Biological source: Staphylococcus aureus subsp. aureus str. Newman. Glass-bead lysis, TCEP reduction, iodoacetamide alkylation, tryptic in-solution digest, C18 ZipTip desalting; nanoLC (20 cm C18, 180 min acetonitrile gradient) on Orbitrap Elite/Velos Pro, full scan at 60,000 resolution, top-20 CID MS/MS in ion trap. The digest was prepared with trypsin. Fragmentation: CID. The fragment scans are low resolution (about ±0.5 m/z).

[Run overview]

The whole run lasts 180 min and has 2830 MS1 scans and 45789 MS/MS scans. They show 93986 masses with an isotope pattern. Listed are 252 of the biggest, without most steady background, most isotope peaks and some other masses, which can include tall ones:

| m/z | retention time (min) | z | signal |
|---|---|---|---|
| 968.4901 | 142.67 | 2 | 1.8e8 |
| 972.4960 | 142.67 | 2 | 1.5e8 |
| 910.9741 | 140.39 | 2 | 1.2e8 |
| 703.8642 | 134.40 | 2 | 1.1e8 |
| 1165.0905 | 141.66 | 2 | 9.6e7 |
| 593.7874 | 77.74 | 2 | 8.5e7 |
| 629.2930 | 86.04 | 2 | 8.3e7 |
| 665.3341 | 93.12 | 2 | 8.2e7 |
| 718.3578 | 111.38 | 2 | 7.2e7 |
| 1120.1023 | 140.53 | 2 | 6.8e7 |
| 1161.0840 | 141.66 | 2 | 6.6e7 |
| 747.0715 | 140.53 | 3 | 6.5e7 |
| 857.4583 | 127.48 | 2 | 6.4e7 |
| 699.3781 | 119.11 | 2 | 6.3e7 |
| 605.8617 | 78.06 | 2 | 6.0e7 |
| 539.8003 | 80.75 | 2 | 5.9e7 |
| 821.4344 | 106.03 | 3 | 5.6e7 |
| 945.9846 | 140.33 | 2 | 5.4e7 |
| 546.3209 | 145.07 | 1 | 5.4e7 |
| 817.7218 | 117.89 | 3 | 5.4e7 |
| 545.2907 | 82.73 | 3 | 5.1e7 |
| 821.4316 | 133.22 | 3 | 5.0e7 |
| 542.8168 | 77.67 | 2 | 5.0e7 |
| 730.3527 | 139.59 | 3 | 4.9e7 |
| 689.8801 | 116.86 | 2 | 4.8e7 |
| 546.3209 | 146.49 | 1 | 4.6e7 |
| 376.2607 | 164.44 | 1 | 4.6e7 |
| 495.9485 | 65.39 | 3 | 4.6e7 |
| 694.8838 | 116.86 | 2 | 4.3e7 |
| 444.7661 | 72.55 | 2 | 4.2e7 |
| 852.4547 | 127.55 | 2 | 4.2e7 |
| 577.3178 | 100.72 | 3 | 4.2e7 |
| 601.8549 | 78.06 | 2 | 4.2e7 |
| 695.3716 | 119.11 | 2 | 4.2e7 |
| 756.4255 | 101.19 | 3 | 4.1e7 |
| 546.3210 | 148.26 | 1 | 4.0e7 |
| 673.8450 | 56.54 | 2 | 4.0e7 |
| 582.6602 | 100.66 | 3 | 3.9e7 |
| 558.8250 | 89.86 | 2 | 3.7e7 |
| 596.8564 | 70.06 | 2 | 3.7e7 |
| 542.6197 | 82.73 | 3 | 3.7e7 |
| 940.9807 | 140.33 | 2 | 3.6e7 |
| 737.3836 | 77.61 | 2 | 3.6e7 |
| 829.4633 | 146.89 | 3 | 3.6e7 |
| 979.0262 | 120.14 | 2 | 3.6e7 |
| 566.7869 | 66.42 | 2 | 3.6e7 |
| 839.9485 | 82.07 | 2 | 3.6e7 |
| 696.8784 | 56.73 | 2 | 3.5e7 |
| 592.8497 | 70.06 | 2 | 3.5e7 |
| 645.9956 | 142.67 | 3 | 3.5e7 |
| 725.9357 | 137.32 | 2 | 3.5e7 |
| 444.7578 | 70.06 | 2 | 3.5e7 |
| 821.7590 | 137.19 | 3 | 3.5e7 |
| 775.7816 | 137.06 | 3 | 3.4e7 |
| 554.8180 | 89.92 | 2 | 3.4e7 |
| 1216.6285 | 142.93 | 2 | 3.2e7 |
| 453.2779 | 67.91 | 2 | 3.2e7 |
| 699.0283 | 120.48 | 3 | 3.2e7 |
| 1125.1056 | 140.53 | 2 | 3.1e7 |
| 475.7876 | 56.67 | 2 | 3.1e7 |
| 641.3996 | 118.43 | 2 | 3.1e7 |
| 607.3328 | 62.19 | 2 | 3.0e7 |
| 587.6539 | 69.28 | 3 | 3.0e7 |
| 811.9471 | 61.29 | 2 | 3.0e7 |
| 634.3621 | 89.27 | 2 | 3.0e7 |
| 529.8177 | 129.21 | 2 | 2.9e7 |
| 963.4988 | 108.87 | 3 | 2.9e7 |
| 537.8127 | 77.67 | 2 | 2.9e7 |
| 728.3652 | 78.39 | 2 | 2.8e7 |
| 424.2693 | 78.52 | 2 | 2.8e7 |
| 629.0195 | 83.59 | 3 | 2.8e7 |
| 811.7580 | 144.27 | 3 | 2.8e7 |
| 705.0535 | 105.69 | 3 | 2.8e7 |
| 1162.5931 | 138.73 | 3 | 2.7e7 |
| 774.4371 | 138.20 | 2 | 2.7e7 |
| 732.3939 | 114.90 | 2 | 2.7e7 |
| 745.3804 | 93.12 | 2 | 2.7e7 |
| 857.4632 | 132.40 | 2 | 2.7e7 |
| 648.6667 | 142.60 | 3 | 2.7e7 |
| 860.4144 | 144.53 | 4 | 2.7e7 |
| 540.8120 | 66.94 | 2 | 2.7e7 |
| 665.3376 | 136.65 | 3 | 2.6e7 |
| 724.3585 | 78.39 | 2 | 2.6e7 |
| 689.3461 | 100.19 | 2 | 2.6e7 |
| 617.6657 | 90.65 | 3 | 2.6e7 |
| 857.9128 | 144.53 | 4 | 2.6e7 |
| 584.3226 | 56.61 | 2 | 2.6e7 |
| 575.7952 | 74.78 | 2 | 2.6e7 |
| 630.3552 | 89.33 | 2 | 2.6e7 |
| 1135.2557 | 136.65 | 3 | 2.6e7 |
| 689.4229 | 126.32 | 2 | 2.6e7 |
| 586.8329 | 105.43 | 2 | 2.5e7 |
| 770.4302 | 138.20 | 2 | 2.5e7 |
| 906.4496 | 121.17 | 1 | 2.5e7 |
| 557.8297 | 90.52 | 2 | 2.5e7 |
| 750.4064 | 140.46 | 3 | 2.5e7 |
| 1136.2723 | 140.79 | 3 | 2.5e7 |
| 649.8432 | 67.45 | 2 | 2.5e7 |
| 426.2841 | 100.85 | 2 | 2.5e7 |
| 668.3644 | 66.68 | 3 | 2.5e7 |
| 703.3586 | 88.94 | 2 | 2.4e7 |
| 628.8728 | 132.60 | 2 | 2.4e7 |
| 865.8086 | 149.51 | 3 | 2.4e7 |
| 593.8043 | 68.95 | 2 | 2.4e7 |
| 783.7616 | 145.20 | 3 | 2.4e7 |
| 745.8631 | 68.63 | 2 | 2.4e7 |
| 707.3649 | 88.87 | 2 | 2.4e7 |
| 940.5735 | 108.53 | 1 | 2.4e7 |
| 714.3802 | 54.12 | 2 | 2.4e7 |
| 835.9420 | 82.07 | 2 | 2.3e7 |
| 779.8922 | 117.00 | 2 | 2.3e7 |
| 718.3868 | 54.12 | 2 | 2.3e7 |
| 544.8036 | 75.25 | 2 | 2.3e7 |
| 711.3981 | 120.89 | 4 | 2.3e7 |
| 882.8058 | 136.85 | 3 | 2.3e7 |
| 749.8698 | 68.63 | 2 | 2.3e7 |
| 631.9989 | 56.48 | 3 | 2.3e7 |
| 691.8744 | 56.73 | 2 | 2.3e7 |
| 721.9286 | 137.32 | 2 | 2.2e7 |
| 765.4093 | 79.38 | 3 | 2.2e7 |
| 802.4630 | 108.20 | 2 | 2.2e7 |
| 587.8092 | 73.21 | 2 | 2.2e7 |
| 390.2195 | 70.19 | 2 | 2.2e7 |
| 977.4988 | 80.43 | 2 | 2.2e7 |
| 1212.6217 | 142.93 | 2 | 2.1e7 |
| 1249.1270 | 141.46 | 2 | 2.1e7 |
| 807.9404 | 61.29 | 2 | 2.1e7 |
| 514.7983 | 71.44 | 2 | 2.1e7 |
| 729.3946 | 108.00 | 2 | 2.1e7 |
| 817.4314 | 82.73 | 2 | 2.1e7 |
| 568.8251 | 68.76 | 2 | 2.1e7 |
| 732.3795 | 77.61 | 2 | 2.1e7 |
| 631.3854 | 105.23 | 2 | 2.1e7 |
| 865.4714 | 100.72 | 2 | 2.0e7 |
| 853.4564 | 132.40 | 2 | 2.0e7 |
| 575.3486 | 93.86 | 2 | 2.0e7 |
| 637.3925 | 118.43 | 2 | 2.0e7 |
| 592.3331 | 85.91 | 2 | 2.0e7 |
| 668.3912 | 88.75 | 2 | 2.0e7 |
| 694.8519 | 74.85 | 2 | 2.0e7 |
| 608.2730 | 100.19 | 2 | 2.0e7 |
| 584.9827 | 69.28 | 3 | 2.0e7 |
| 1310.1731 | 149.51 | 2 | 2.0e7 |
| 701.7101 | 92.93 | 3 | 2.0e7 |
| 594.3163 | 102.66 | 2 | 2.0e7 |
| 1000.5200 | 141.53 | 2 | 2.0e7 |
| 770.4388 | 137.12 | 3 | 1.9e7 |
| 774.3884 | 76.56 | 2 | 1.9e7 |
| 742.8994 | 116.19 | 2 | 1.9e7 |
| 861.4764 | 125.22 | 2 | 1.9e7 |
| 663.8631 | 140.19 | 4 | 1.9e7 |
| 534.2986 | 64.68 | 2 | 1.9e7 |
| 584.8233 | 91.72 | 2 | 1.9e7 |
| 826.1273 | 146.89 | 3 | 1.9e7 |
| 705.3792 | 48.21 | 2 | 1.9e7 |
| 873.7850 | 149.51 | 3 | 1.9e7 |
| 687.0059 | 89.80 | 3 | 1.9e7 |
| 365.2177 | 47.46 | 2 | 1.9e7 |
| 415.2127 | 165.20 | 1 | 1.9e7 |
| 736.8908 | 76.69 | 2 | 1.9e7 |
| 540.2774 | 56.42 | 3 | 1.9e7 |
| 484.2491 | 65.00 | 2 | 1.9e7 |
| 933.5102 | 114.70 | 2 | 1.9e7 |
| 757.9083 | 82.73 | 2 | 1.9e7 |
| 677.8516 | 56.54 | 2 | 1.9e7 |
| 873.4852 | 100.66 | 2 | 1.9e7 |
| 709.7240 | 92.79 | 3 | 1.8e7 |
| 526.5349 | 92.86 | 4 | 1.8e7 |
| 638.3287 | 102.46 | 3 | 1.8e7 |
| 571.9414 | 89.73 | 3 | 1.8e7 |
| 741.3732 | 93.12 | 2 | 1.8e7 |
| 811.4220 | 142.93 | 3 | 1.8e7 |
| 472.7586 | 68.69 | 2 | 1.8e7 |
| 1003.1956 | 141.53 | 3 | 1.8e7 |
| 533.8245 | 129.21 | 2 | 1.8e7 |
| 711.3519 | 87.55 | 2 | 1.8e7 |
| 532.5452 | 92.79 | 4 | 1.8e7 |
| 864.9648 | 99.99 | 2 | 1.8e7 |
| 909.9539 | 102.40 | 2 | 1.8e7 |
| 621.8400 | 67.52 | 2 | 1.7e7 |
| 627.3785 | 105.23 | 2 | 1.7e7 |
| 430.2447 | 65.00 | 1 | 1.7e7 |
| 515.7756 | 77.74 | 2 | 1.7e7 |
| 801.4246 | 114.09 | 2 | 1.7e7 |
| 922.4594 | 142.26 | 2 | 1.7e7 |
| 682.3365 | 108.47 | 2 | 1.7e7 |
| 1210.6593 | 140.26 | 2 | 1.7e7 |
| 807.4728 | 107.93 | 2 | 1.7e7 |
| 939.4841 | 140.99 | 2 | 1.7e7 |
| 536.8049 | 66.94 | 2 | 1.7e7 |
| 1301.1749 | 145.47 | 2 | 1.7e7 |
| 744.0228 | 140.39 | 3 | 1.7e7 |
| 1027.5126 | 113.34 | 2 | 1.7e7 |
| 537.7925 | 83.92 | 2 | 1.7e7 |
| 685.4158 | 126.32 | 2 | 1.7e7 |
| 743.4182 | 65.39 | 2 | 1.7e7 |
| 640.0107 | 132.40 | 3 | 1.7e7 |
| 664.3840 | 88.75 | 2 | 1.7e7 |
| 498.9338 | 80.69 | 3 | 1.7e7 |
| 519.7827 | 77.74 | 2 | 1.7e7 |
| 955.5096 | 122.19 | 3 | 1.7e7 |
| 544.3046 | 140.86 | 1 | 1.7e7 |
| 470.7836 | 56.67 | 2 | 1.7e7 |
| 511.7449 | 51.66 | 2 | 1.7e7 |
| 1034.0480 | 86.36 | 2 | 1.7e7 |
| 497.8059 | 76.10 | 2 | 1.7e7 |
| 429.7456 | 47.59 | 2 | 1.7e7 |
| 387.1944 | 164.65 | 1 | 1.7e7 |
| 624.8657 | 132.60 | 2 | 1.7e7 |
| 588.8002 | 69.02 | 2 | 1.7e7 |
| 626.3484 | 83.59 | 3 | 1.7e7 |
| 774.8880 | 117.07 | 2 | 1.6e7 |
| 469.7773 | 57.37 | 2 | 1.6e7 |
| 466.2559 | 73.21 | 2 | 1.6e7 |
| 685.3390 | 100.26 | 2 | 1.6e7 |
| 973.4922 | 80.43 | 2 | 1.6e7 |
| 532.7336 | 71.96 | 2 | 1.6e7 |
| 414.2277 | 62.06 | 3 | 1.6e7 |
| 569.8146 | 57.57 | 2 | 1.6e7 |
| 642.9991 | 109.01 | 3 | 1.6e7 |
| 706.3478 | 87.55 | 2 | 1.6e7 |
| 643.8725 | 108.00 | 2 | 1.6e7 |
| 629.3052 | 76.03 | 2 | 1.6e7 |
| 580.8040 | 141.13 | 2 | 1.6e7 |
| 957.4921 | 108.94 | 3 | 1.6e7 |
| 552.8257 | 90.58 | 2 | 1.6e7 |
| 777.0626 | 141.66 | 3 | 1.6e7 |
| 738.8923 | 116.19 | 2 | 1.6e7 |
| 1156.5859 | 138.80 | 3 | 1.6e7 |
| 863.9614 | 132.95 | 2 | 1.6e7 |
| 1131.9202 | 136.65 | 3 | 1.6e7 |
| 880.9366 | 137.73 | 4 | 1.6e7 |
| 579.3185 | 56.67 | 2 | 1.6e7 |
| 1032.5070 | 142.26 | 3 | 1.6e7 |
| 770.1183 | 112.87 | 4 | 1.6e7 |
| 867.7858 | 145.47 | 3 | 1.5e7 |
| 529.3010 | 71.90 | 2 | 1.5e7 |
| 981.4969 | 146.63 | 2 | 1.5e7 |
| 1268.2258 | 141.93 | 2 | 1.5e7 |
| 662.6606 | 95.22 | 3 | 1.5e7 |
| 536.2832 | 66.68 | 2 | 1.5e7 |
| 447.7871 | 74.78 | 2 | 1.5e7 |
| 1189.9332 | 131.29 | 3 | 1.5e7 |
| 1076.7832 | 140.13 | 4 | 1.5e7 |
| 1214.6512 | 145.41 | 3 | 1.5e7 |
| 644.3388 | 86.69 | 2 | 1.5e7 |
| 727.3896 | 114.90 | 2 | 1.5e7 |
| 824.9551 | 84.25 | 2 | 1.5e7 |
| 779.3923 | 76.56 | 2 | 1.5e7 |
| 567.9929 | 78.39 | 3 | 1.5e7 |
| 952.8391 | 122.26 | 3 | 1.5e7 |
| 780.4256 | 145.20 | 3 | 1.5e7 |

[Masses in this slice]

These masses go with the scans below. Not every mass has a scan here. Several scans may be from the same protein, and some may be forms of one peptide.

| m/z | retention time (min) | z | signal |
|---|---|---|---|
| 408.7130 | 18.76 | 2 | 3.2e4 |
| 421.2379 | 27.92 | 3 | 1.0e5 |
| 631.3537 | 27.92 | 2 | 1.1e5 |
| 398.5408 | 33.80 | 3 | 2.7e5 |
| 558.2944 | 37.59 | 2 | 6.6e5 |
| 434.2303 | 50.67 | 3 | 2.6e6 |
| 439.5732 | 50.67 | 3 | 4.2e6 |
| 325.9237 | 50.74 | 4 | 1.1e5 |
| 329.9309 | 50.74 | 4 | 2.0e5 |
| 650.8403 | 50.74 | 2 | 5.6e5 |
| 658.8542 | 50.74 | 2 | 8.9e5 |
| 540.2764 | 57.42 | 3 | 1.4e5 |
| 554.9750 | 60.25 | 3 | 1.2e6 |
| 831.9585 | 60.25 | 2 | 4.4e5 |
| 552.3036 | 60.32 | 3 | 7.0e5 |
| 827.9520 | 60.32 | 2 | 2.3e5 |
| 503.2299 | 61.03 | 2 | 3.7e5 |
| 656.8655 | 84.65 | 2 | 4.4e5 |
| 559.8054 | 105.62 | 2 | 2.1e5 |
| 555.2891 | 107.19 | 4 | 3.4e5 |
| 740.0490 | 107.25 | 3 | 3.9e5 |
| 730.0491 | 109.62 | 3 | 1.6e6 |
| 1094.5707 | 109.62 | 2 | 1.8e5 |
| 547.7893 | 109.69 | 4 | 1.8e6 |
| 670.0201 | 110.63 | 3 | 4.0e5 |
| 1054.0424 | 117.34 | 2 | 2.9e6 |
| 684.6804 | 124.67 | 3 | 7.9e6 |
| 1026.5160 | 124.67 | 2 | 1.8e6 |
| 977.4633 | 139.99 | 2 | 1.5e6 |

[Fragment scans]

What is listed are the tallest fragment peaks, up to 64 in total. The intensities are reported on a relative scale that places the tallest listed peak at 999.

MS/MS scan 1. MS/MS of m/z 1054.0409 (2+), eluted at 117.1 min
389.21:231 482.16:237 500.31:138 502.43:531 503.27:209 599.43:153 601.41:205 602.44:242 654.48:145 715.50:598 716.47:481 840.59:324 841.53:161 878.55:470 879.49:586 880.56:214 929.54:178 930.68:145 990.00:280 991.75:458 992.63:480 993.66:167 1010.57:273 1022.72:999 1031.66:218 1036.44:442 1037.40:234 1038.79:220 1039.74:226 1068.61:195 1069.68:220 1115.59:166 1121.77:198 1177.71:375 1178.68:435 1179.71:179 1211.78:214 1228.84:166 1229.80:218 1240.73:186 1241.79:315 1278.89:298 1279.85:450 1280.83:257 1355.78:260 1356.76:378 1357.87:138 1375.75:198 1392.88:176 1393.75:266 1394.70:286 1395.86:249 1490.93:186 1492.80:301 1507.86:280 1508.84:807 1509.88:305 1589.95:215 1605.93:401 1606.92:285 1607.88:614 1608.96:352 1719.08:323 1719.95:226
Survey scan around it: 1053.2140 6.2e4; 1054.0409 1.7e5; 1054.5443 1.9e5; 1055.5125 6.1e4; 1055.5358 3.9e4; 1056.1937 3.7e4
Putative peptide: ADITVVNDTGELYNVINQK via the M+1 peak - 90%
Fragment annotation: y3 (389.21) | b5 (500.31) | y4 (502.43) | y4 isotope (503.27) | b6 (599.43) | y5 (601.41) | y6 (715.50) | y7 (878.55) | b9 (929.54) | y8 (991.75) | b11 (1115.59) | y10 (1177.71) | b12 (1228.84) | y11 (1278.89) | y12-H2O (1375.75) | y12 (1393.75) | y12 isotope (1394.70) | y13 (1507.86) | y14-NH3 (1589.95) | y14 (1606.92)

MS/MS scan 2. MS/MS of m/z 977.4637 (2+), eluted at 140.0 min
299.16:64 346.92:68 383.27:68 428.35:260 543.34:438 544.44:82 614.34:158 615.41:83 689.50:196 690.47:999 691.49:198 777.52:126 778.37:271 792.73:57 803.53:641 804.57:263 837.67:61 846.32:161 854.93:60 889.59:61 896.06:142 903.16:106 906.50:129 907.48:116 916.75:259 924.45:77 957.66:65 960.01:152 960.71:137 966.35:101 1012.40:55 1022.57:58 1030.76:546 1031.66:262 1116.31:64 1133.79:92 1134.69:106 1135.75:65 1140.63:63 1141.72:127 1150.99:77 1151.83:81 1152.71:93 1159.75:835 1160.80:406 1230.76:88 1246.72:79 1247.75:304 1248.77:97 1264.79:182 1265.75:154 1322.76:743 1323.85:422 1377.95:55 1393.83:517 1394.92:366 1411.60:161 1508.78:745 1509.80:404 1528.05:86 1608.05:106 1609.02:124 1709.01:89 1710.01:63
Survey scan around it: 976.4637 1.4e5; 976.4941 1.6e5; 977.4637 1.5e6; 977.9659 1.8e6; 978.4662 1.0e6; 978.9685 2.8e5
Putative peptide: MNTVDAYENLLFDC(cam)LK(+8) - 99%
Fragment annotation: y3 or b4-H2O (428.35) | y4 (543.34) | y4 isotope (544.44) | b6-H2O (614.34) | y5 (690.47) | y5 isotope (691.49) | b7-H2O (777.52) | b7-NH3 (778.37) | y6 (803.53) | y6 isotope (804.57) | y14^2+ (854.93) | y15-H2O^2+ (903.16) | b8-H2O (906.50) | y7 (916.75) | b8 (924.45) | y8 (1030.76) | y8 isotope (1031.66) | y9-H2O (1141.72) | y9 (1159.75) | y9 isotope (1160.80) | b11-H2O (1246.72) | b11 (1264.79) | b11 isotope (1265.75) | y10 (1322.76) | y10 isotope (1323.85) | y11 (1393.83) | y11 isotope (1394.92) | y12 (1508.78) | y12 isotope (1509.80) | y13 (1608.05) | y13 isotope (1609.02) | y14 (1709.01) | y14 isotope (1710.01)

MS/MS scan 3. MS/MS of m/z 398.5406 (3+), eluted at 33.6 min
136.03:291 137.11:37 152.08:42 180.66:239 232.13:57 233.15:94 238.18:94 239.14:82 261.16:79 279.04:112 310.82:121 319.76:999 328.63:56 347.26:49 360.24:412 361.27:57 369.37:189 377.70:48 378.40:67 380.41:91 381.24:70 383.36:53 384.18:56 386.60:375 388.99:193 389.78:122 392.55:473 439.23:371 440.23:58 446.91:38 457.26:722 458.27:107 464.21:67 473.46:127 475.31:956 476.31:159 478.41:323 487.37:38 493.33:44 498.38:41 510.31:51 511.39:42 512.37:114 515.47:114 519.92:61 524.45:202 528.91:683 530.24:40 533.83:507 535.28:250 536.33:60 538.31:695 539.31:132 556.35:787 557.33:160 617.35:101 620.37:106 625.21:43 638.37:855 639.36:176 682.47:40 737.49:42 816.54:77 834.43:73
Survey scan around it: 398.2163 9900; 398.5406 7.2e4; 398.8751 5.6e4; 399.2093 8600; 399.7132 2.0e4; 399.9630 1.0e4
Putative peptide: HTFAVYDGRK - 99%
Fragment annotation: immonium Y (136.03) | y3^2+ (180.66) | y4^2+ (238.18) | b5^2+ (279.04) | y5-H2O^2+ (310.82) | y5^2+ (319.76) | y3 (360.24) | y3 isotope (361.27) | y6^2+ (369.37) | prec-H2O^3+ (392.55) | b4-H2O (439.23) | b4-H2O isotope (440.23) | b4 (457.26) | y4 (475.31) | y4 isotope (476.31) | y8^2+ (478.41) | b9-H2O^2+ (515.47) | b9^2+ (524.45) | y9^2+ (528.91) | b5-H2O (538.31) | b5-H2O isotope (539.31) | b5 (556.35) | b5 isotope (557.33) | y5-H2O (620.37) | y5 (638.37) | y5 isotope (639.36) | y6 (737.49) | b7 (834.43)

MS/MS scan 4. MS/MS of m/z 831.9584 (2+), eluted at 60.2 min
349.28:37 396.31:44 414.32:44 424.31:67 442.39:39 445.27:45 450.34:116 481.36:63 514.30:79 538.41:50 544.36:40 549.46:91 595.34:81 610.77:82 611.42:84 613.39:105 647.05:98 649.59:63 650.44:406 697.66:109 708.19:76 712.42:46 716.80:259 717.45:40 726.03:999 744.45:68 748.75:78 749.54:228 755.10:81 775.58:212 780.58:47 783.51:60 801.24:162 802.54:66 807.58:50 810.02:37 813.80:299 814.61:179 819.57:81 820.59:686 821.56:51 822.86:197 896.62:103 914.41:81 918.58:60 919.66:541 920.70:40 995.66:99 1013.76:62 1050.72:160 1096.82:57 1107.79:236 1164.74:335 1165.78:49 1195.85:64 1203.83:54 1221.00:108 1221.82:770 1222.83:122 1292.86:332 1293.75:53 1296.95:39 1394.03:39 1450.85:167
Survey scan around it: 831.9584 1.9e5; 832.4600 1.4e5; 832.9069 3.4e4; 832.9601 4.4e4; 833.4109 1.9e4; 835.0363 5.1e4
Putative peptide: IVGTAGGGMVAVTVTGHK(+8) - 99%
Fragment annotation: y3 (349.28) | a5 (414.32) | b5-H2O (424.31) | b5 (442.39) | y4 (450.34) | b6-H2O (481.36) | b7-H2O (538.41) | y5 (549.46) | b8-H2O (595.34) | y13^2+ (611.42) | b8 (613.39) | y14^2+ (647.05) | y6 (650.44) | y15^2+ (697.66) | y16^2+ (726.03) | b9 (744.45) | y7 (749.54) | b17^2+ (755.10) | y17^2+ (775.58) | y8-H2O (802.54) | y8 (820.59) | y8 isotope (821.56) | prec-H2O^2+ (822.86) | b11-H2O (896.62) | y9 (919.66) | y9 isotope (920.70) | b12-H2O (995.66) | b12 (1013.76) | y10 (1050.72) | b13-H2O (1096.82) | y11 (1107.79) | y12 (1164.74) | y12 isotope (1165.78) | b14-H2O (1195.85) | y13-H2O (1203.83) | y13 (1221.82) | y13 isotope (1222.83) | y14 (1292.86) | y14 isotope (1293.75) | y16 (1450.85)

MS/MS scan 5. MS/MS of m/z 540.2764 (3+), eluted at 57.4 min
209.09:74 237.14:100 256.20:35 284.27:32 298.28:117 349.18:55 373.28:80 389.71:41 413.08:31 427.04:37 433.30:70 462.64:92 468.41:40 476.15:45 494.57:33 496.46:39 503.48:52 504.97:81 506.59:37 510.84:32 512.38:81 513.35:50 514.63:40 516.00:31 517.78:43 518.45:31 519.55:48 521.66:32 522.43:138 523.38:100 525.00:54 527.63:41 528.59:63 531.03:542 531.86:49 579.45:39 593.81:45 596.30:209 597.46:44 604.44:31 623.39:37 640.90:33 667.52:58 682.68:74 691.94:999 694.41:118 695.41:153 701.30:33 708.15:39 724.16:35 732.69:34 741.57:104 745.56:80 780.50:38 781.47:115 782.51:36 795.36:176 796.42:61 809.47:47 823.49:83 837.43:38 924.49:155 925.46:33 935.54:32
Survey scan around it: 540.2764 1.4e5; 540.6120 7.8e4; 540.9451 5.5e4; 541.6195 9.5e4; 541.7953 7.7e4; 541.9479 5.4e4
Putative peptide: HVPVYVTEDMVGHK(+8) - 99%
Fragment annotation: b2 (237.14) | y3 (349.18) | b4 (433.30) | y8^2+ (462.64) | y9^2+ (512.38) | y10^2+ (593.81) | b5 (596.30) | b5 isotope (597.46) | y12^2+ (691.94) | y6 (694.41) | b6 (695.41) | y13^2+ (741.57) | y7 (823.49) | y8 (924.49)

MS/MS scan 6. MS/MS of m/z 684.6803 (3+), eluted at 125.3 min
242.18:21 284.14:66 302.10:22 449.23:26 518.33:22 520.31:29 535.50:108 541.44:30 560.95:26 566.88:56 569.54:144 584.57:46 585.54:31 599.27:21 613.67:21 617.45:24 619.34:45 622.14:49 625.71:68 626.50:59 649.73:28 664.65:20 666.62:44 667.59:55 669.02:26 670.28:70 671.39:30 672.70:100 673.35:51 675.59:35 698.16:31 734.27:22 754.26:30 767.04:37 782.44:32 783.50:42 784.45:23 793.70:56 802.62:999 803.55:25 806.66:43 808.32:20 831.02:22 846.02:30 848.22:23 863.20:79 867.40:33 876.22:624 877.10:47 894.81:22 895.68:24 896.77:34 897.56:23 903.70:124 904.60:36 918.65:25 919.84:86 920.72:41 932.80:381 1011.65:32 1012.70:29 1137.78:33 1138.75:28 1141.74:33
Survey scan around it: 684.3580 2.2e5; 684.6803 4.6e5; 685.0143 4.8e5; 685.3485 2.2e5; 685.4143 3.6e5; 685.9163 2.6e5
Putative peptide: STIFPNFIGHTFAVYDGR(+10) - 99%
Fragment annotation: y2 (242.18) | b3-H2O (284.14) | b3 (302.10) | b4 (449.23) | y4 (520.31) | y14^3+ (535.50) | y10^2+ (566.88) | y5 (619.34) | b12-H2O^2+ (672.70) | b14^2+ (767.04) | y14^2+ (802.62) | y15^2+ (876.22) | b8-NH3 (903.70) | b8-NH3 isotope (904.60) | y16^2+ (932.80)

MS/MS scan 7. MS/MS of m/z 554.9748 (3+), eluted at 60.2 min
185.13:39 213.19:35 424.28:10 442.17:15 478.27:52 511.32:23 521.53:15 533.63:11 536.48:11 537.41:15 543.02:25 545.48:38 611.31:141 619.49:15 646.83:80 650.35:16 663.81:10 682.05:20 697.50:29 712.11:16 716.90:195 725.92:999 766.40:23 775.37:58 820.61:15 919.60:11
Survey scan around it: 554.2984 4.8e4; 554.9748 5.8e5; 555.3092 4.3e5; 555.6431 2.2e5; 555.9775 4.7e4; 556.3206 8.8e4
The same neutral mass as scan 4, in a different charge state and at about the same time. Recurring here: scan 4's y6, y9, y13^2+, y14^2+, y15^2+, y16^2+ and y17^2+.
Putative peptide: IVGTAGGGMVAVTVTGHK(+8) - 90%
Fragment annotation: a2 (185.13) | b2 (213.19) | y11-H2O^2+ (545.48) | y13^2+ (611.31) | y14^2+ (646.83) | y6 (650.35) | y15^2+ (697.50) | y16-H2O^2+ (716.90) | y16^2+ (725.92) | y17-H2O^2+ (766.40) | y17^2+ (775.37) | y9 (919.60)

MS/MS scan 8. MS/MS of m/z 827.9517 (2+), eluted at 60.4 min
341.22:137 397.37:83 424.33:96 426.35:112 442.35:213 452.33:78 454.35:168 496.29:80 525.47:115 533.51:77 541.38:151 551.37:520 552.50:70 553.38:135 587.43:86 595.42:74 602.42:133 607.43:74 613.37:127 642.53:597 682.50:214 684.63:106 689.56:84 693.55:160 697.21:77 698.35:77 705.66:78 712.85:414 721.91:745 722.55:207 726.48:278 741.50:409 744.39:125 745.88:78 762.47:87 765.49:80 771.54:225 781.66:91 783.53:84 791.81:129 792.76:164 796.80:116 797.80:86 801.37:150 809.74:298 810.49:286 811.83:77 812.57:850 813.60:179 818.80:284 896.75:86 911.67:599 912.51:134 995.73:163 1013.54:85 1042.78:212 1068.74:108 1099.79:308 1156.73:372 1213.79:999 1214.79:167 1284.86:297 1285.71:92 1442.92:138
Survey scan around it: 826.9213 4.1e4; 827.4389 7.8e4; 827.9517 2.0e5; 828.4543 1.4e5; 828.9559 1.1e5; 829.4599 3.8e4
Against scan 4, the neutral mass is about 8.01 Da lighter. The peaks in common include scan 4's b8, b9 and b12. Shifted by that mass: scan 4's y3 to 341.22, y5 to 541.38, y6 to 642.53, y7 to 741.50, y8 to 812.57.
Putative peptide: IVGTAGGGMVAVTVTGHK - 99%
Fragment annotation: y3 (341.22) | y4-H2O or b5-H2O (424.33) | y4 or b5 (442.35) | y5 (541.38) | b8-H2O (595.42) | y13^2+ (607.43) | b8 (613.37) | y6 (642.53) | y15^2+ (693.55) | y16^2+ (721.91) | b9-H2O (726.48) | y7 (741.50) | b9 (744.39) | y17^2+ (771.54) | y8 (812.57) | y8 isotope (813.60) | y9 (911.67) | y9 isotope (912.51) | b12-H2O (995.73) | b12 (1013.54) | y10 (1042.78) | y11 (1099.79) | y12 (1156.73) | y13 (1213.79) | y13 isotope (1214.79) | y14 (1284.86) | y14 isotope (1285.71) | y16 (1442.92)

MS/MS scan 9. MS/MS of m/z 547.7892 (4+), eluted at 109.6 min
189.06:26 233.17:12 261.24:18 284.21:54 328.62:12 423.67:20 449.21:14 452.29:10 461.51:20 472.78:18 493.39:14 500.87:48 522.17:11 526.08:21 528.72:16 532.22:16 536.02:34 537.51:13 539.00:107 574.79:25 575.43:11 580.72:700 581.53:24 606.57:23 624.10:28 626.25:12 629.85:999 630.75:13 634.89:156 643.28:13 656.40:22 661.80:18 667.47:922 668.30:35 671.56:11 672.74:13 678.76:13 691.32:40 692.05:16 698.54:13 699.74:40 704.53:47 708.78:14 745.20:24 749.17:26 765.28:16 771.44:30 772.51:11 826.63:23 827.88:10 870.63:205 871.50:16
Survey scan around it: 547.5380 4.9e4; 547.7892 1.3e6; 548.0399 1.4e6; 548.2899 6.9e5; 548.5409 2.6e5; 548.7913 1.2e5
Compared with scan 6, this peptide measures about 136.11 Da heavier. Moved by the same mass, divided by the ion's charge: scan 6's y4 to 656.40 (y5 here), y10^2+ to 634.89 (y11^2+ here), y14^2+ to 870.63 (y15^2+ here), y14^3+ to 580.72 (y15^3+ here).
Putative peptide: STIFPNFIGHTFAVYDGR(+10)K(+8) - 99%
Fragment annotation: b2 (189.06) | b3-H2O (284.21) | y15^3+ (580.72) | y10^2+ (606.57) | y16^3+ (629.85) | y11^2+ (634.89) | y5 (656.40) | y17^3+ (667.47) | y12^2+ (691.32) | y7 (826.63) | y15^2+ (870.63)

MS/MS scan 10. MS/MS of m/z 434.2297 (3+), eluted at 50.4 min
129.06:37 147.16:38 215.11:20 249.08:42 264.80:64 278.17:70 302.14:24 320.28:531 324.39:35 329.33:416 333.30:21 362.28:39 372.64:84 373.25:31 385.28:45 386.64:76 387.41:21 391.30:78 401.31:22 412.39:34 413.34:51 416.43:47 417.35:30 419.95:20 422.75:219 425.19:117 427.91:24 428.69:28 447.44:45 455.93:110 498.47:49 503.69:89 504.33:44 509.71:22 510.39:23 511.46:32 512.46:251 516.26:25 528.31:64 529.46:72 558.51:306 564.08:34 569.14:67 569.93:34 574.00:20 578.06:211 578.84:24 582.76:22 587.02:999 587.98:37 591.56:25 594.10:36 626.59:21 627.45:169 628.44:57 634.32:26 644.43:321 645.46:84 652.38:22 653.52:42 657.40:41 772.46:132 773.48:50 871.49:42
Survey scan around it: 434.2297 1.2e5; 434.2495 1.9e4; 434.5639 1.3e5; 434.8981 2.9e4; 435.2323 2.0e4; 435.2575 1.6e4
Putative peptide: KGPFVDEHLMK - 99%
Fragment annotation: y1 (147.16) | y2 (278.17) | y5-H2O^2+ (320.28) | y5^2+ (329.33) | y9^3+ (372.64) | y3 (391.30) | b4-NH3 (413.34) | b8^2+ (455.93) | b9-H2O^2+ or b9-NH3^2+ (503.69) | b9^2+ (512.46) | y4 (528.31) | b5 (529.46) | y9^2+ (558.51) | b10^2+ or y10-H2O^2+ (578.06) | y10^2+ (587.02) | b6 (644.43) | b6 isotope (645.46) | y5 (657.40) | y6 (772.46) | y7 (871.49)

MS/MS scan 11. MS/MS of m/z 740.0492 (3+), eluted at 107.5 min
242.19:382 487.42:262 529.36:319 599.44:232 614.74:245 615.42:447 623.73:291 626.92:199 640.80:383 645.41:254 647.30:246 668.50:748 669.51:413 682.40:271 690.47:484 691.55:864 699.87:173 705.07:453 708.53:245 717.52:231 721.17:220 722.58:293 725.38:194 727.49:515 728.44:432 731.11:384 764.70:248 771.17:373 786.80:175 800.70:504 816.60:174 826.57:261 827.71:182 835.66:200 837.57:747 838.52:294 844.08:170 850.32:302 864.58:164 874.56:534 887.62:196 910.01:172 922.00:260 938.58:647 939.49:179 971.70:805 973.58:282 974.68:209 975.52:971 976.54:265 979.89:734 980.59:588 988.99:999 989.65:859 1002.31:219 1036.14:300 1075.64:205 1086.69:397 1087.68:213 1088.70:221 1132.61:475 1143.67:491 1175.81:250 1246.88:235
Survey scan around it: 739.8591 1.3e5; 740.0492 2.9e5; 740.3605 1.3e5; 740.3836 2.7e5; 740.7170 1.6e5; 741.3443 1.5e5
Against scan 6, the neutral mass is about 166.11 Da heavier. The peaks in common include that scan's y2. Moved by the same mass, divided by the ion's charge: scan 6's b4 to 615.42 (b5 here), b14^2+ to 850.32 (b15^2+ here).
Putative peptide: R(+10)STIFPNFIGHTFAVYDGR(+10) - 99%
Fragment annotation: y2 (242.19) | b8^2+ (487.42) | b5 (615.42) | y11^2+ (623.73) | b11^2+ (640.80) | b12-H2O^2+ (682.40) | y6 (690.47) | b12^2+ (691.55) | b14^2+ (800.70) | b7 (826.57) | y7 (837.57) | y7 isotope (838.52) | b15^2+ (850.32) | y8 (938.58) | y8 isotope (939.49) | b8 (973.58) | b8 isotope (974.68) | b17^2+ (988.99) | y9 (1075.64) | b9 (1086.69) | b9 isotope (1087.68) | y10 (1132.61) | b10 (1143.67)

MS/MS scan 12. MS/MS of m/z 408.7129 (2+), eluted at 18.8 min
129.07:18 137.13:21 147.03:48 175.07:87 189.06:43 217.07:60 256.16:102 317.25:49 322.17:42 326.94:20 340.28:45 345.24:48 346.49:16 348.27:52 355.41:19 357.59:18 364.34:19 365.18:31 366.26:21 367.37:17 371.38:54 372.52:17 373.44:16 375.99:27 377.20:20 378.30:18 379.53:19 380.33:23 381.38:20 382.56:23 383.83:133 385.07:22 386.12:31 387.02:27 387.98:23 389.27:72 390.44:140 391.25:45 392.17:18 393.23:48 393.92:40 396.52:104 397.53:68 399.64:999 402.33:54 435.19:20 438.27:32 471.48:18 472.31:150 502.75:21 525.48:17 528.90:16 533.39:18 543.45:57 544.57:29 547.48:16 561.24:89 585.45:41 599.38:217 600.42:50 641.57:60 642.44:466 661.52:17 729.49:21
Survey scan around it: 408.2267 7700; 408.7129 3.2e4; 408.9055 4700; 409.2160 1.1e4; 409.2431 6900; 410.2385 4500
Putative peptide: SSGLTDTK(+8) - 99%
Fragment annotation: y1-H2O (137.13) | a2 (147.03) | b2 (175.07) | y2 (256.16) | b4 (345.24) | y3 (371.38) | y3 isotope (372.52) | prec-H2O^2+ (399.64) | y4 (472.31) | b6 (561.24) | y5 (585.45) | y6 (642.44) | y7 (729.49)

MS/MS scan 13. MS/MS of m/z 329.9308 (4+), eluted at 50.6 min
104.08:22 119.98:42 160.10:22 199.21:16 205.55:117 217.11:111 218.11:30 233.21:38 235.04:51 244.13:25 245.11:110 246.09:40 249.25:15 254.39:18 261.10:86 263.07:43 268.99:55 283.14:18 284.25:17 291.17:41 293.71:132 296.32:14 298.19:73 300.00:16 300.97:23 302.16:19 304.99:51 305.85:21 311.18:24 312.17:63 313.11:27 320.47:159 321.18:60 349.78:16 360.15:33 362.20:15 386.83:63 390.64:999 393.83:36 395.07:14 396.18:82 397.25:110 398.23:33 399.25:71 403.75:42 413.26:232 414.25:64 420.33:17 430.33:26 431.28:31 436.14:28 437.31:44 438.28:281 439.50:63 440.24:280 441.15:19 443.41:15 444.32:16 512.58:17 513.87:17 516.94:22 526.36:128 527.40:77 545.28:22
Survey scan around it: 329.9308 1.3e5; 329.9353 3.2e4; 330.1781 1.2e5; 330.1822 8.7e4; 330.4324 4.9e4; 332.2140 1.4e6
Putative peptide: K(+8)GPFVDEHLMK(+8) - 85%
Fragment annotation: immonium M (104.08) | b3 (291.17) | y6^2+ (390.64) | y3 (399.25) | b4 (438.28) | y7^2+ (440.24)

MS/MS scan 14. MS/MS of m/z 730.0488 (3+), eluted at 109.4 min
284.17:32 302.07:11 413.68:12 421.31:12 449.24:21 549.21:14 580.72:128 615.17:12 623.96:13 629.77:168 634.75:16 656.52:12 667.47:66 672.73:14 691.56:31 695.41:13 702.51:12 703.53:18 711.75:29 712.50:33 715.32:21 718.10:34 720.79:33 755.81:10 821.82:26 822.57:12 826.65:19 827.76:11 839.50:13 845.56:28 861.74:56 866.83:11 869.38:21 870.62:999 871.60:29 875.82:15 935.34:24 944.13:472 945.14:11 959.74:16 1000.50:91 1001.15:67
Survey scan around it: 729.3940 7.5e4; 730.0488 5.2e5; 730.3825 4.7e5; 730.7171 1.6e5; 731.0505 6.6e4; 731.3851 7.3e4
Same neutral mass as scan 9, in a different charge state and at about the same time. Shared peaks include that scan's y12^2+, y15^2+, y15^3+, y16^3+ and y17^3+.
Putative peptide: STIFPNFIGHTFAVYDGR(+10)K(+8) - 99%
Fragment annotation: b3-H2O (284.17) | b4 (449.24) | y15^3+ (580.72) | y16^3+ (629.77) | y17^3+ (667.47) | y12^2+ (691.56) | y14^2+ (821.82) | y15^2+ (870.62) | y16^2+ (944.13) | y17^2+ (1000.50)

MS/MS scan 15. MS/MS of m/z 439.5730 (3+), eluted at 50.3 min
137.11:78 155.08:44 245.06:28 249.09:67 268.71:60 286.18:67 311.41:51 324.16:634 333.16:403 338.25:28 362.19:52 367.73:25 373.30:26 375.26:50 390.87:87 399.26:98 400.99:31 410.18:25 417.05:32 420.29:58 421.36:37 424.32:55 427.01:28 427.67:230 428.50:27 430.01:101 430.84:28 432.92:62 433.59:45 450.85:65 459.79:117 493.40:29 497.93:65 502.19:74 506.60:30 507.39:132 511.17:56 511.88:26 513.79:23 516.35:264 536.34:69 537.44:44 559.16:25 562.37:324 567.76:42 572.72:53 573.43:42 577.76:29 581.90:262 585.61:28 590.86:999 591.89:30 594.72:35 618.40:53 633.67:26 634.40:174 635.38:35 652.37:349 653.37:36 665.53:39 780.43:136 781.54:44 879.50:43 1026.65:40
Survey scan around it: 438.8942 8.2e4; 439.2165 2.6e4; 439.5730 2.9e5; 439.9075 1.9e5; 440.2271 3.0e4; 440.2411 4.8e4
Putative peptide: K(+8)GPFVDEHLMK(+8) - 99%
Fragment annotation: y1 (155.08) | y2 (286.18) | y5-H2O^2+ (324.16) | y5^2+ (333.16) | y6^2+ (390.87) | y3 (399.26) | b4-H2O (420.29) | b8^2+ (459.79) | b9-H2O^2+ (507.39) | y8^2+ (513.79) | b9^2+ (516.35) | y4 (536.34) | y9^2+ (562.37) | b10^2+ or y10-H2O^2+ (581.90) | y10^2+ (590.86) | b6-H2O (634.40) | b6 (652.37) | b6 isotope (653.37) | y6 (780.43) | y7 (879.50) | y8 (1026.65)

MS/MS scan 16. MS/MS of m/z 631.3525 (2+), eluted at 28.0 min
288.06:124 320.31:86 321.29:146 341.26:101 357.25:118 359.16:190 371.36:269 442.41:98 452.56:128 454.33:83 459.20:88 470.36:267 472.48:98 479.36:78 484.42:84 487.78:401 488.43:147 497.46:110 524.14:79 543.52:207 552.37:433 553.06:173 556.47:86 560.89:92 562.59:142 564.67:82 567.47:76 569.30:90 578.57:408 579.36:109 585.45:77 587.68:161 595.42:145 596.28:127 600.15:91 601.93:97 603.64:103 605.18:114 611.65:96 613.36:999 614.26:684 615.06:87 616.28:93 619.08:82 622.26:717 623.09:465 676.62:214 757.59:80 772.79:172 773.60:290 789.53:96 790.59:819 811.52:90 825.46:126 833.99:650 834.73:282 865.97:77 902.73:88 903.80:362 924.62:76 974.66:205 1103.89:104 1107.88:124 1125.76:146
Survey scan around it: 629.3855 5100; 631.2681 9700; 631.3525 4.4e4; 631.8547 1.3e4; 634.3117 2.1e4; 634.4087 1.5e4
Putative peptide: SAEALNNQIR(+10)K(+8) - 99%
Fragment annotation: b3 (288.06) | y2 (321.29) | b4-H2O (341.26) | b4 (359.16) | y7^2+ (452.56) | b5-H2O (454.33) | b5 (472.48) | y8^2+ (487.78) | y9^2+ (552.37) | y4 (562.59) | b6-NH3 (569.30) | prec-H2O^2+ (622.26) | y5 (676.62) | y6 (790.59) | b8-NH3 (811.52) | y7 (903.80) | b9-NH3 (924.62) | y8 (974.66) | y9 (1103.89)

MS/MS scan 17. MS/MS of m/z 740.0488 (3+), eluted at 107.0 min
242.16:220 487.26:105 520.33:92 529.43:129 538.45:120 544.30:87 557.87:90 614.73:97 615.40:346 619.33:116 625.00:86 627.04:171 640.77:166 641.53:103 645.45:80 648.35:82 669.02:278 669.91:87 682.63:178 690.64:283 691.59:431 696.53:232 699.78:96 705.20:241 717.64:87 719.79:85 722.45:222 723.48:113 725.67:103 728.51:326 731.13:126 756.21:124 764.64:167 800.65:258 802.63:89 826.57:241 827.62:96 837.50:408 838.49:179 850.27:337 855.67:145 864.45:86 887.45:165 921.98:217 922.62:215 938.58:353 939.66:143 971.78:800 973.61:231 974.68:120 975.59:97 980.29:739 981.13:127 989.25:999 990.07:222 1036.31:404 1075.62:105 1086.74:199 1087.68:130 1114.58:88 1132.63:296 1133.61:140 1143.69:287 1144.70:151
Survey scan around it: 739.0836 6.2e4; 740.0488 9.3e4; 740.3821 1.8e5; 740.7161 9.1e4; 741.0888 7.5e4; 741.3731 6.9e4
Same precursor as scan 11 and at about the same time. Recurring here: that scan's b14^2+, b15^2+, b17^2+, y2, y7, y8, y9 and y10.
Putative peptide: R(+10)STIFPNFIGHTFAVYDGR(+10) - 99%
Fragment annotation: y2 (242.16) | y4 (520.33) | y9^2+ (538.45) | b5 (615.40) | y5 (619.33) | b12-H2O^2+ (682.63) | b12^2+ (691.59) | b14^2+ (800.65) | y14^2+ (802.63) | b7 (826.57) | b7 isotope (827.62) | y7 (837.50) | y7 isotope (838.49) | b15^2+ (850.27) | b16-H2O^2+ (922.62) | y8 (938.58) | y8 isotope (939.66) | b8 (973.61) | b8 isotope (974.68) | b17-H2O^2+ (980.29) | b17^2+ (989.25) | y9 (1075.62) | b9 (1086.74) | b9 isotope (1087.68) | y10 (1132.63) | y10 isotope (1133.61) | b10 (1143.69) | b10 isotope (1144.70)

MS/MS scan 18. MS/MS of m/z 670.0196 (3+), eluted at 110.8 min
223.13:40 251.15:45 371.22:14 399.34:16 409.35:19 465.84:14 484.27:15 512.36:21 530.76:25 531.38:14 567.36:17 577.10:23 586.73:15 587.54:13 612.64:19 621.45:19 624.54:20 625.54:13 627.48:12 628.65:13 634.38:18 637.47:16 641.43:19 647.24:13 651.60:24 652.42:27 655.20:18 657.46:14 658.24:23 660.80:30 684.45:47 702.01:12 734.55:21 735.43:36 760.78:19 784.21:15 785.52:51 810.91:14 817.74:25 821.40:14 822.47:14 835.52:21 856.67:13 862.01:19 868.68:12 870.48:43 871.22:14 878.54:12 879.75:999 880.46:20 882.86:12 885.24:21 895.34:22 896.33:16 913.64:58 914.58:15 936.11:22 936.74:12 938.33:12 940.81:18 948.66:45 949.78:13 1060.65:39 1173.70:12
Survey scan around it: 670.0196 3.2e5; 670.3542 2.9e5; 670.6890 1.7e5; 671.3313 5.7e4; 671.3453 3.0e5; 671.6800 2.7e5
Putative peptide: HIPC(cam)LITIFGATGDLSHR - 99%
Fragment annotation: b2 (251.15) | y4 (512.36) | y10^2+ (530.76) | b10^2+ (577.10) | y6 (684.45) | b6 (734.55) | y7 (785.52) | b7 (835.52) | y16^2+ (879.75) | y9 (913.64) | y9 isotope (914.58) | y17^2+ (936.11) | b8 (948.66) | b8 isotope (949.78) | y10 (1060.65)

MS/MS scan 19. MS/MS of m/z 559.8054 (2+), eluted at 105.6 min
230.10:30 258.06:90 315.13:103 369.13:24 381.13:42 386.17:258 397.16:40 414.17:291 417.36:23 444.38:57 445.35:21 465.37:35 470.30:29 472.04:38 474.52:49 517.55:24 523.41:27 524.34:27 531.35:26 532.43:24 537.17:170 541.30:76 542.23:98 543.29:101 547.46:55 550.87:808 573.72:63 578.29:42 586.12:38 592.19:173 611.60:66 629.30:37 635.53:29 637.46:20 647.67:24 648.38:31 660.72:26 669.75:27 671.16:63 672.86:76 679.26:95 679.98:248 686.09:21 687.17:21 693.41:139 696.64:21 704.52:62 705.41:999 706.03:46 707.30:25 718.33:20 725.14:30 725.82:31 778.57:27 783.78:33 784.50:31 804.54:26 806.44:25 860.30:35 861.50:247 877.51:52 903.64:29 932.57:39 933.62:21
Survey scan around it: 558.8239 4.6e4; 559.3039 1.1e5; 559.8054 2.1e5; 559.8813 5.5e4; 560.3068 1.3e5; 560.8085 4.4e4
Putative peptide: WAGVPFYIR(+10) - 95%
Fragment annotation: a2 (230.10) | b2 (258.06) | b3 (315.13) | a4 (386.17) | b4 (414.17) | prec-H2O^2+ (550.87) | y5 (705.41) | y6 (804.54) | y7 (861.50) | y8 (932.57) | y8 isotope (933.62)

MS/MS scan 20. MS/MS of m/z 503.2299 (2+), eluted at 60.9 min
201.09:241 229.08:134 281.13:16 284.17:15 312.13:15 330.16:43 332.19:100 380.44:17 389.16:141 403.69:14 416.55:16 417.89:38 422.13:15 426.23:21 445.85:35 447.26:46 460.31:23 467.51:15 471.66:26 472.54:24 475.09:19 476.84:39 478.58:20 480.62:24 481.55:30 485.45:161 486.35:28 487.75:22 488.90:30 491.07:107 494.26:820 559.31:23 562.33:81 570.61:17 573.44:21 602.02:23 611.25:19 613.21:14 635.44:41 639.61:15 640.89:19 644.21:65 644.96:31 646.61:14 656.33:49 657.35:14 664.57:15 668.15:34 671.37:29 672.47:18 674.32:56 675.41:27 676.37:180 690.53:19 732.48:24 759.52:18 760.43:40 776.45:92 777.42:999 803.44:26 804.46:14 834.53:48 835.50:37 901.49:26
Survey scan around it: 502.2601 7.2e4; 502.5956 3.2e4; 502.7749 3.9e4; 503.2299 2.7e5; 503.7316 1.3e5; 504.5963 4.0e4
Putative peptide: DITNDDFR(+10) - 99%
Fragment annotation: a2 (201.09) | b2 (229.08) | b3 (330.16) | y2 (332.19) | y6^2+ (389.16) | b4-H2O (426.23) | y7^2+ (445.85) | y3 (447.26) | prec-H2O^2+ (494.26) | b5 (559.31) | y4 (562.33) | b6-H2O (656.33) | b6 (674.32) | b6 isotope (675.41) | y5 (676.37) | y6-NH3 (760.43) | y6 (777.42) | b7-H2O (803.44) | b7-H2O isotope (804.46)

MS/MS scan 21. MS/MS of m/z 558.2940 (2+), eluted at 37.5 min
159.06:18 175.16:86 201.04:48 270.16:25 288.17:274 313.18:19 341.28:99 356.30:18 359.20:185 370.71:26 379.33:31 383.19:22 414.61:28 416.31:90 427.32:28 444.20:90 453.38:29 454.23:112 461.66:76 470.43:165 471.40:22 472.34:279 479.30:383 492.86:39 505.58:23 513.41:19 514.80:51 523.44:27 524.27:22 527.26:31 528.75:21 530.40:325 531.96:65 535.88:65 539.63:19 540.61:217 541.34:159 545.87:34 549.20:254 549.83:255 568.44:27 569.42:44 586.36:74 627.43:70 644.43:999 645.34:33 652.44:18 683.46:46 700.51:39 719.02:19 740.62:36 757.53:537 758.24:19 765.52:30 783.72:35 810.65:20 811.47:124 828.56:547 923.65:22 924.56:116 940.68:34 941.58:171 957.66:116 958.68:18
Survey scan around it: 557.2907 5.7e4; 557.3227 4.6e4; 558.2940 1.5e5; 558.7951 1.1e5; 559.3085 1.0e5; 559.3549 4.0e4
Relative to scan 16, the neutral mass is about 146.12 Da lighter. Recurring here: that scan's b3, b4 and b5. Shifted by that mass: that scan's y2 to 175.16 (y1 here), y4 to 416.31 (y3 here), y5 to 530.40 (y4 here), y6 to 644.43 (y5 here), y7 to 757.53 (y6 here).
Putative peptide: SAEALNNQIR - 99%
Fragment annotation: y1 (175.16) | b3-H2O (270.16) | b3 (288.17) | b4-H2O (341.28) | b4 (359.20) | y6^2+ (379.33) | y3 (416.31) | b5-H2O (454.23) | y8-H2O^2+ (470.43) | b5 (472.34) | y8^2+ (479.30) | y4 (530.40) | prec-H2O^2+ (549.20) | b6-H2O (568.44) | b6-NH3 (569.42) | b6 (586.36) | y5-NH3 (627.43) | y5 (644.43) | y5 isotope (645.34) | b7-NH3 (683.46) | b7 (700.51) | y6 (757.53) | b8-NH3 (811.47) | y7 (828.56) | b9-H2O (923.65) | b9-NH3 (924.56) | b9 (941.58) | y8 (957.66) | y8 isotope (958.68)

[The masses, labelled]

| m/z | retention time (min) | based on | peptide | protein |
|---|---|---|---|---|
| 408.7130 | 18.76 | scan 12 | SSGLTDTK(+8) | zwf |
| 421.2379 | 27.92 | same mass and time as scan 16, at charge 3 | SAEALNNQIR(+10)K(+8) | zwf |
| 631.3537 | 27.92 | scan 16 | SAEALNNQIR(+10)K(+8) | zwf |
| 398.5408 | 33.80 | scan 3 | HTFAVYDGRK | rpsS |
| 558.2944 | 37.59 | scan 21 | SAEALNNQIR | zwf |
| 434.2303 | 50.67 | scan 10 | KGPFVDEHLMK | rpsS |
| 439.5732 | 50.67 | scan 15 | K(+8)GPFVDEHLMK(+8) | rpsS |
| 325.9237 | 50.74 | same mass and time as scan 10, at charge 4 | KGPFVDEHLMK | rpsS |
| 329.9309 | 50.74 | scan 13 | K(+8)GPFVDEHLMK(+8) | rpsS |
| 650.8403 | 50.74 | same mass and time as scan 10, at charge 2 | KGPFVDEHLMK | rpsS |
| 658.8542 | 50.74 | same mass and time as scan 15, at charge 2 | K(+8)GPFVDEHLMK(+8) | rpsS |
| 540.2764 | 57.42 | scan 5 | HVPVYVTEDMVGHK(+8) | rpsS |
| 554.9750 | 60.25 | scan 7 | IVGTAGGGMVAVTVTGHK(+8) | NWMN_0443 |
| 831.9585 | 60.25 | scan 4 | IVGTAGGGMVAVTVTGHK(+8) | NWMN_0443 |
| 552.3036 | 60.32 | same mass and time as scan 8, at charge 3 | IVGTAGGGMVAVTVTGHK | NWMN_0443 |
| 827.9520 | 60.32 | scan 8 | IVGTAGGGMVAVTVTGHK | NWMN_0443 |
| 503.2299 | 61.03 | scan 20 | DITNDDFR(+10) | zwf |
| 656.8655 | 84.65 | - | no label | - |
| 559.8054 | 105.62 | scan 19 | WAGVPFYIR(+10) | zwf |
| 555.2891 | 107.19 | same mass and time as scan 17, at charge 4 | R(+10)STIFPNFIGHTFAVYDGR(+10) | rpsS |
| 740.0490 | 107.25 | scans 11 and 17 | R(+10)STIFPNFIGHTFAVYDGR(+10) | rpsS |
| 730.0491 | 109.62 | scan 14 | STIFPNFIGHTFAVYDGR(+10)K(+8) | rpsS |
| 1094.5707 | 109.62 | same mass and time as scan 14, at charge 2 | STIFPNFIGHTFAVYDGR(+10)K(+8) | rpsS |
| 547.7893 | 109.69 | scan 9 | STIFPNFIGHTFAVYDGR(+10)K(+8) | rpsS |
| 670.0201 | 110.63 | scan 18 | HIPC(cam)LITIFGATGDLSHR | zwf |
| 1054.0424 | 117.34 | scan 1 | ADITVVNDTGELYNVINQK via the M+1 peak | SAV0387 |
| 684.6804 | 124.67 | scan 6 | STIFPNFIGHTFAVYDGR(+10) | rpsS |
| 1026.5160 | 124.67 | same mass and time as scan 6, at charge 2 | STIFPNFIGHTFAVYDGR(+10) | rpsS |
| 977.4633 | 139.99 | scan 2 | MNTVDAYENLLFDC(cam)LK(+8) | zwf |

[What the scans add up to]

- Scans 2, 12, 16, 18, 19, 20 and 21: 7 peptides of Glucose-6-phosphate 1-dehydrogenase (zwf, A0A0H3KGM7). These scans cover residues 7-24, 52-59, 136-143, 160-170, 333-341 and 417-432 of its 494 residues.
- Scans 3, 5, 6, 9, 10, 11, 13, 14, 15 and 17: 6 peptides of Small ribosomal subunit protein uS19 (rpsS, A6QJ88). These scans cover residues 7-17 and 37-70 of its 92 residues.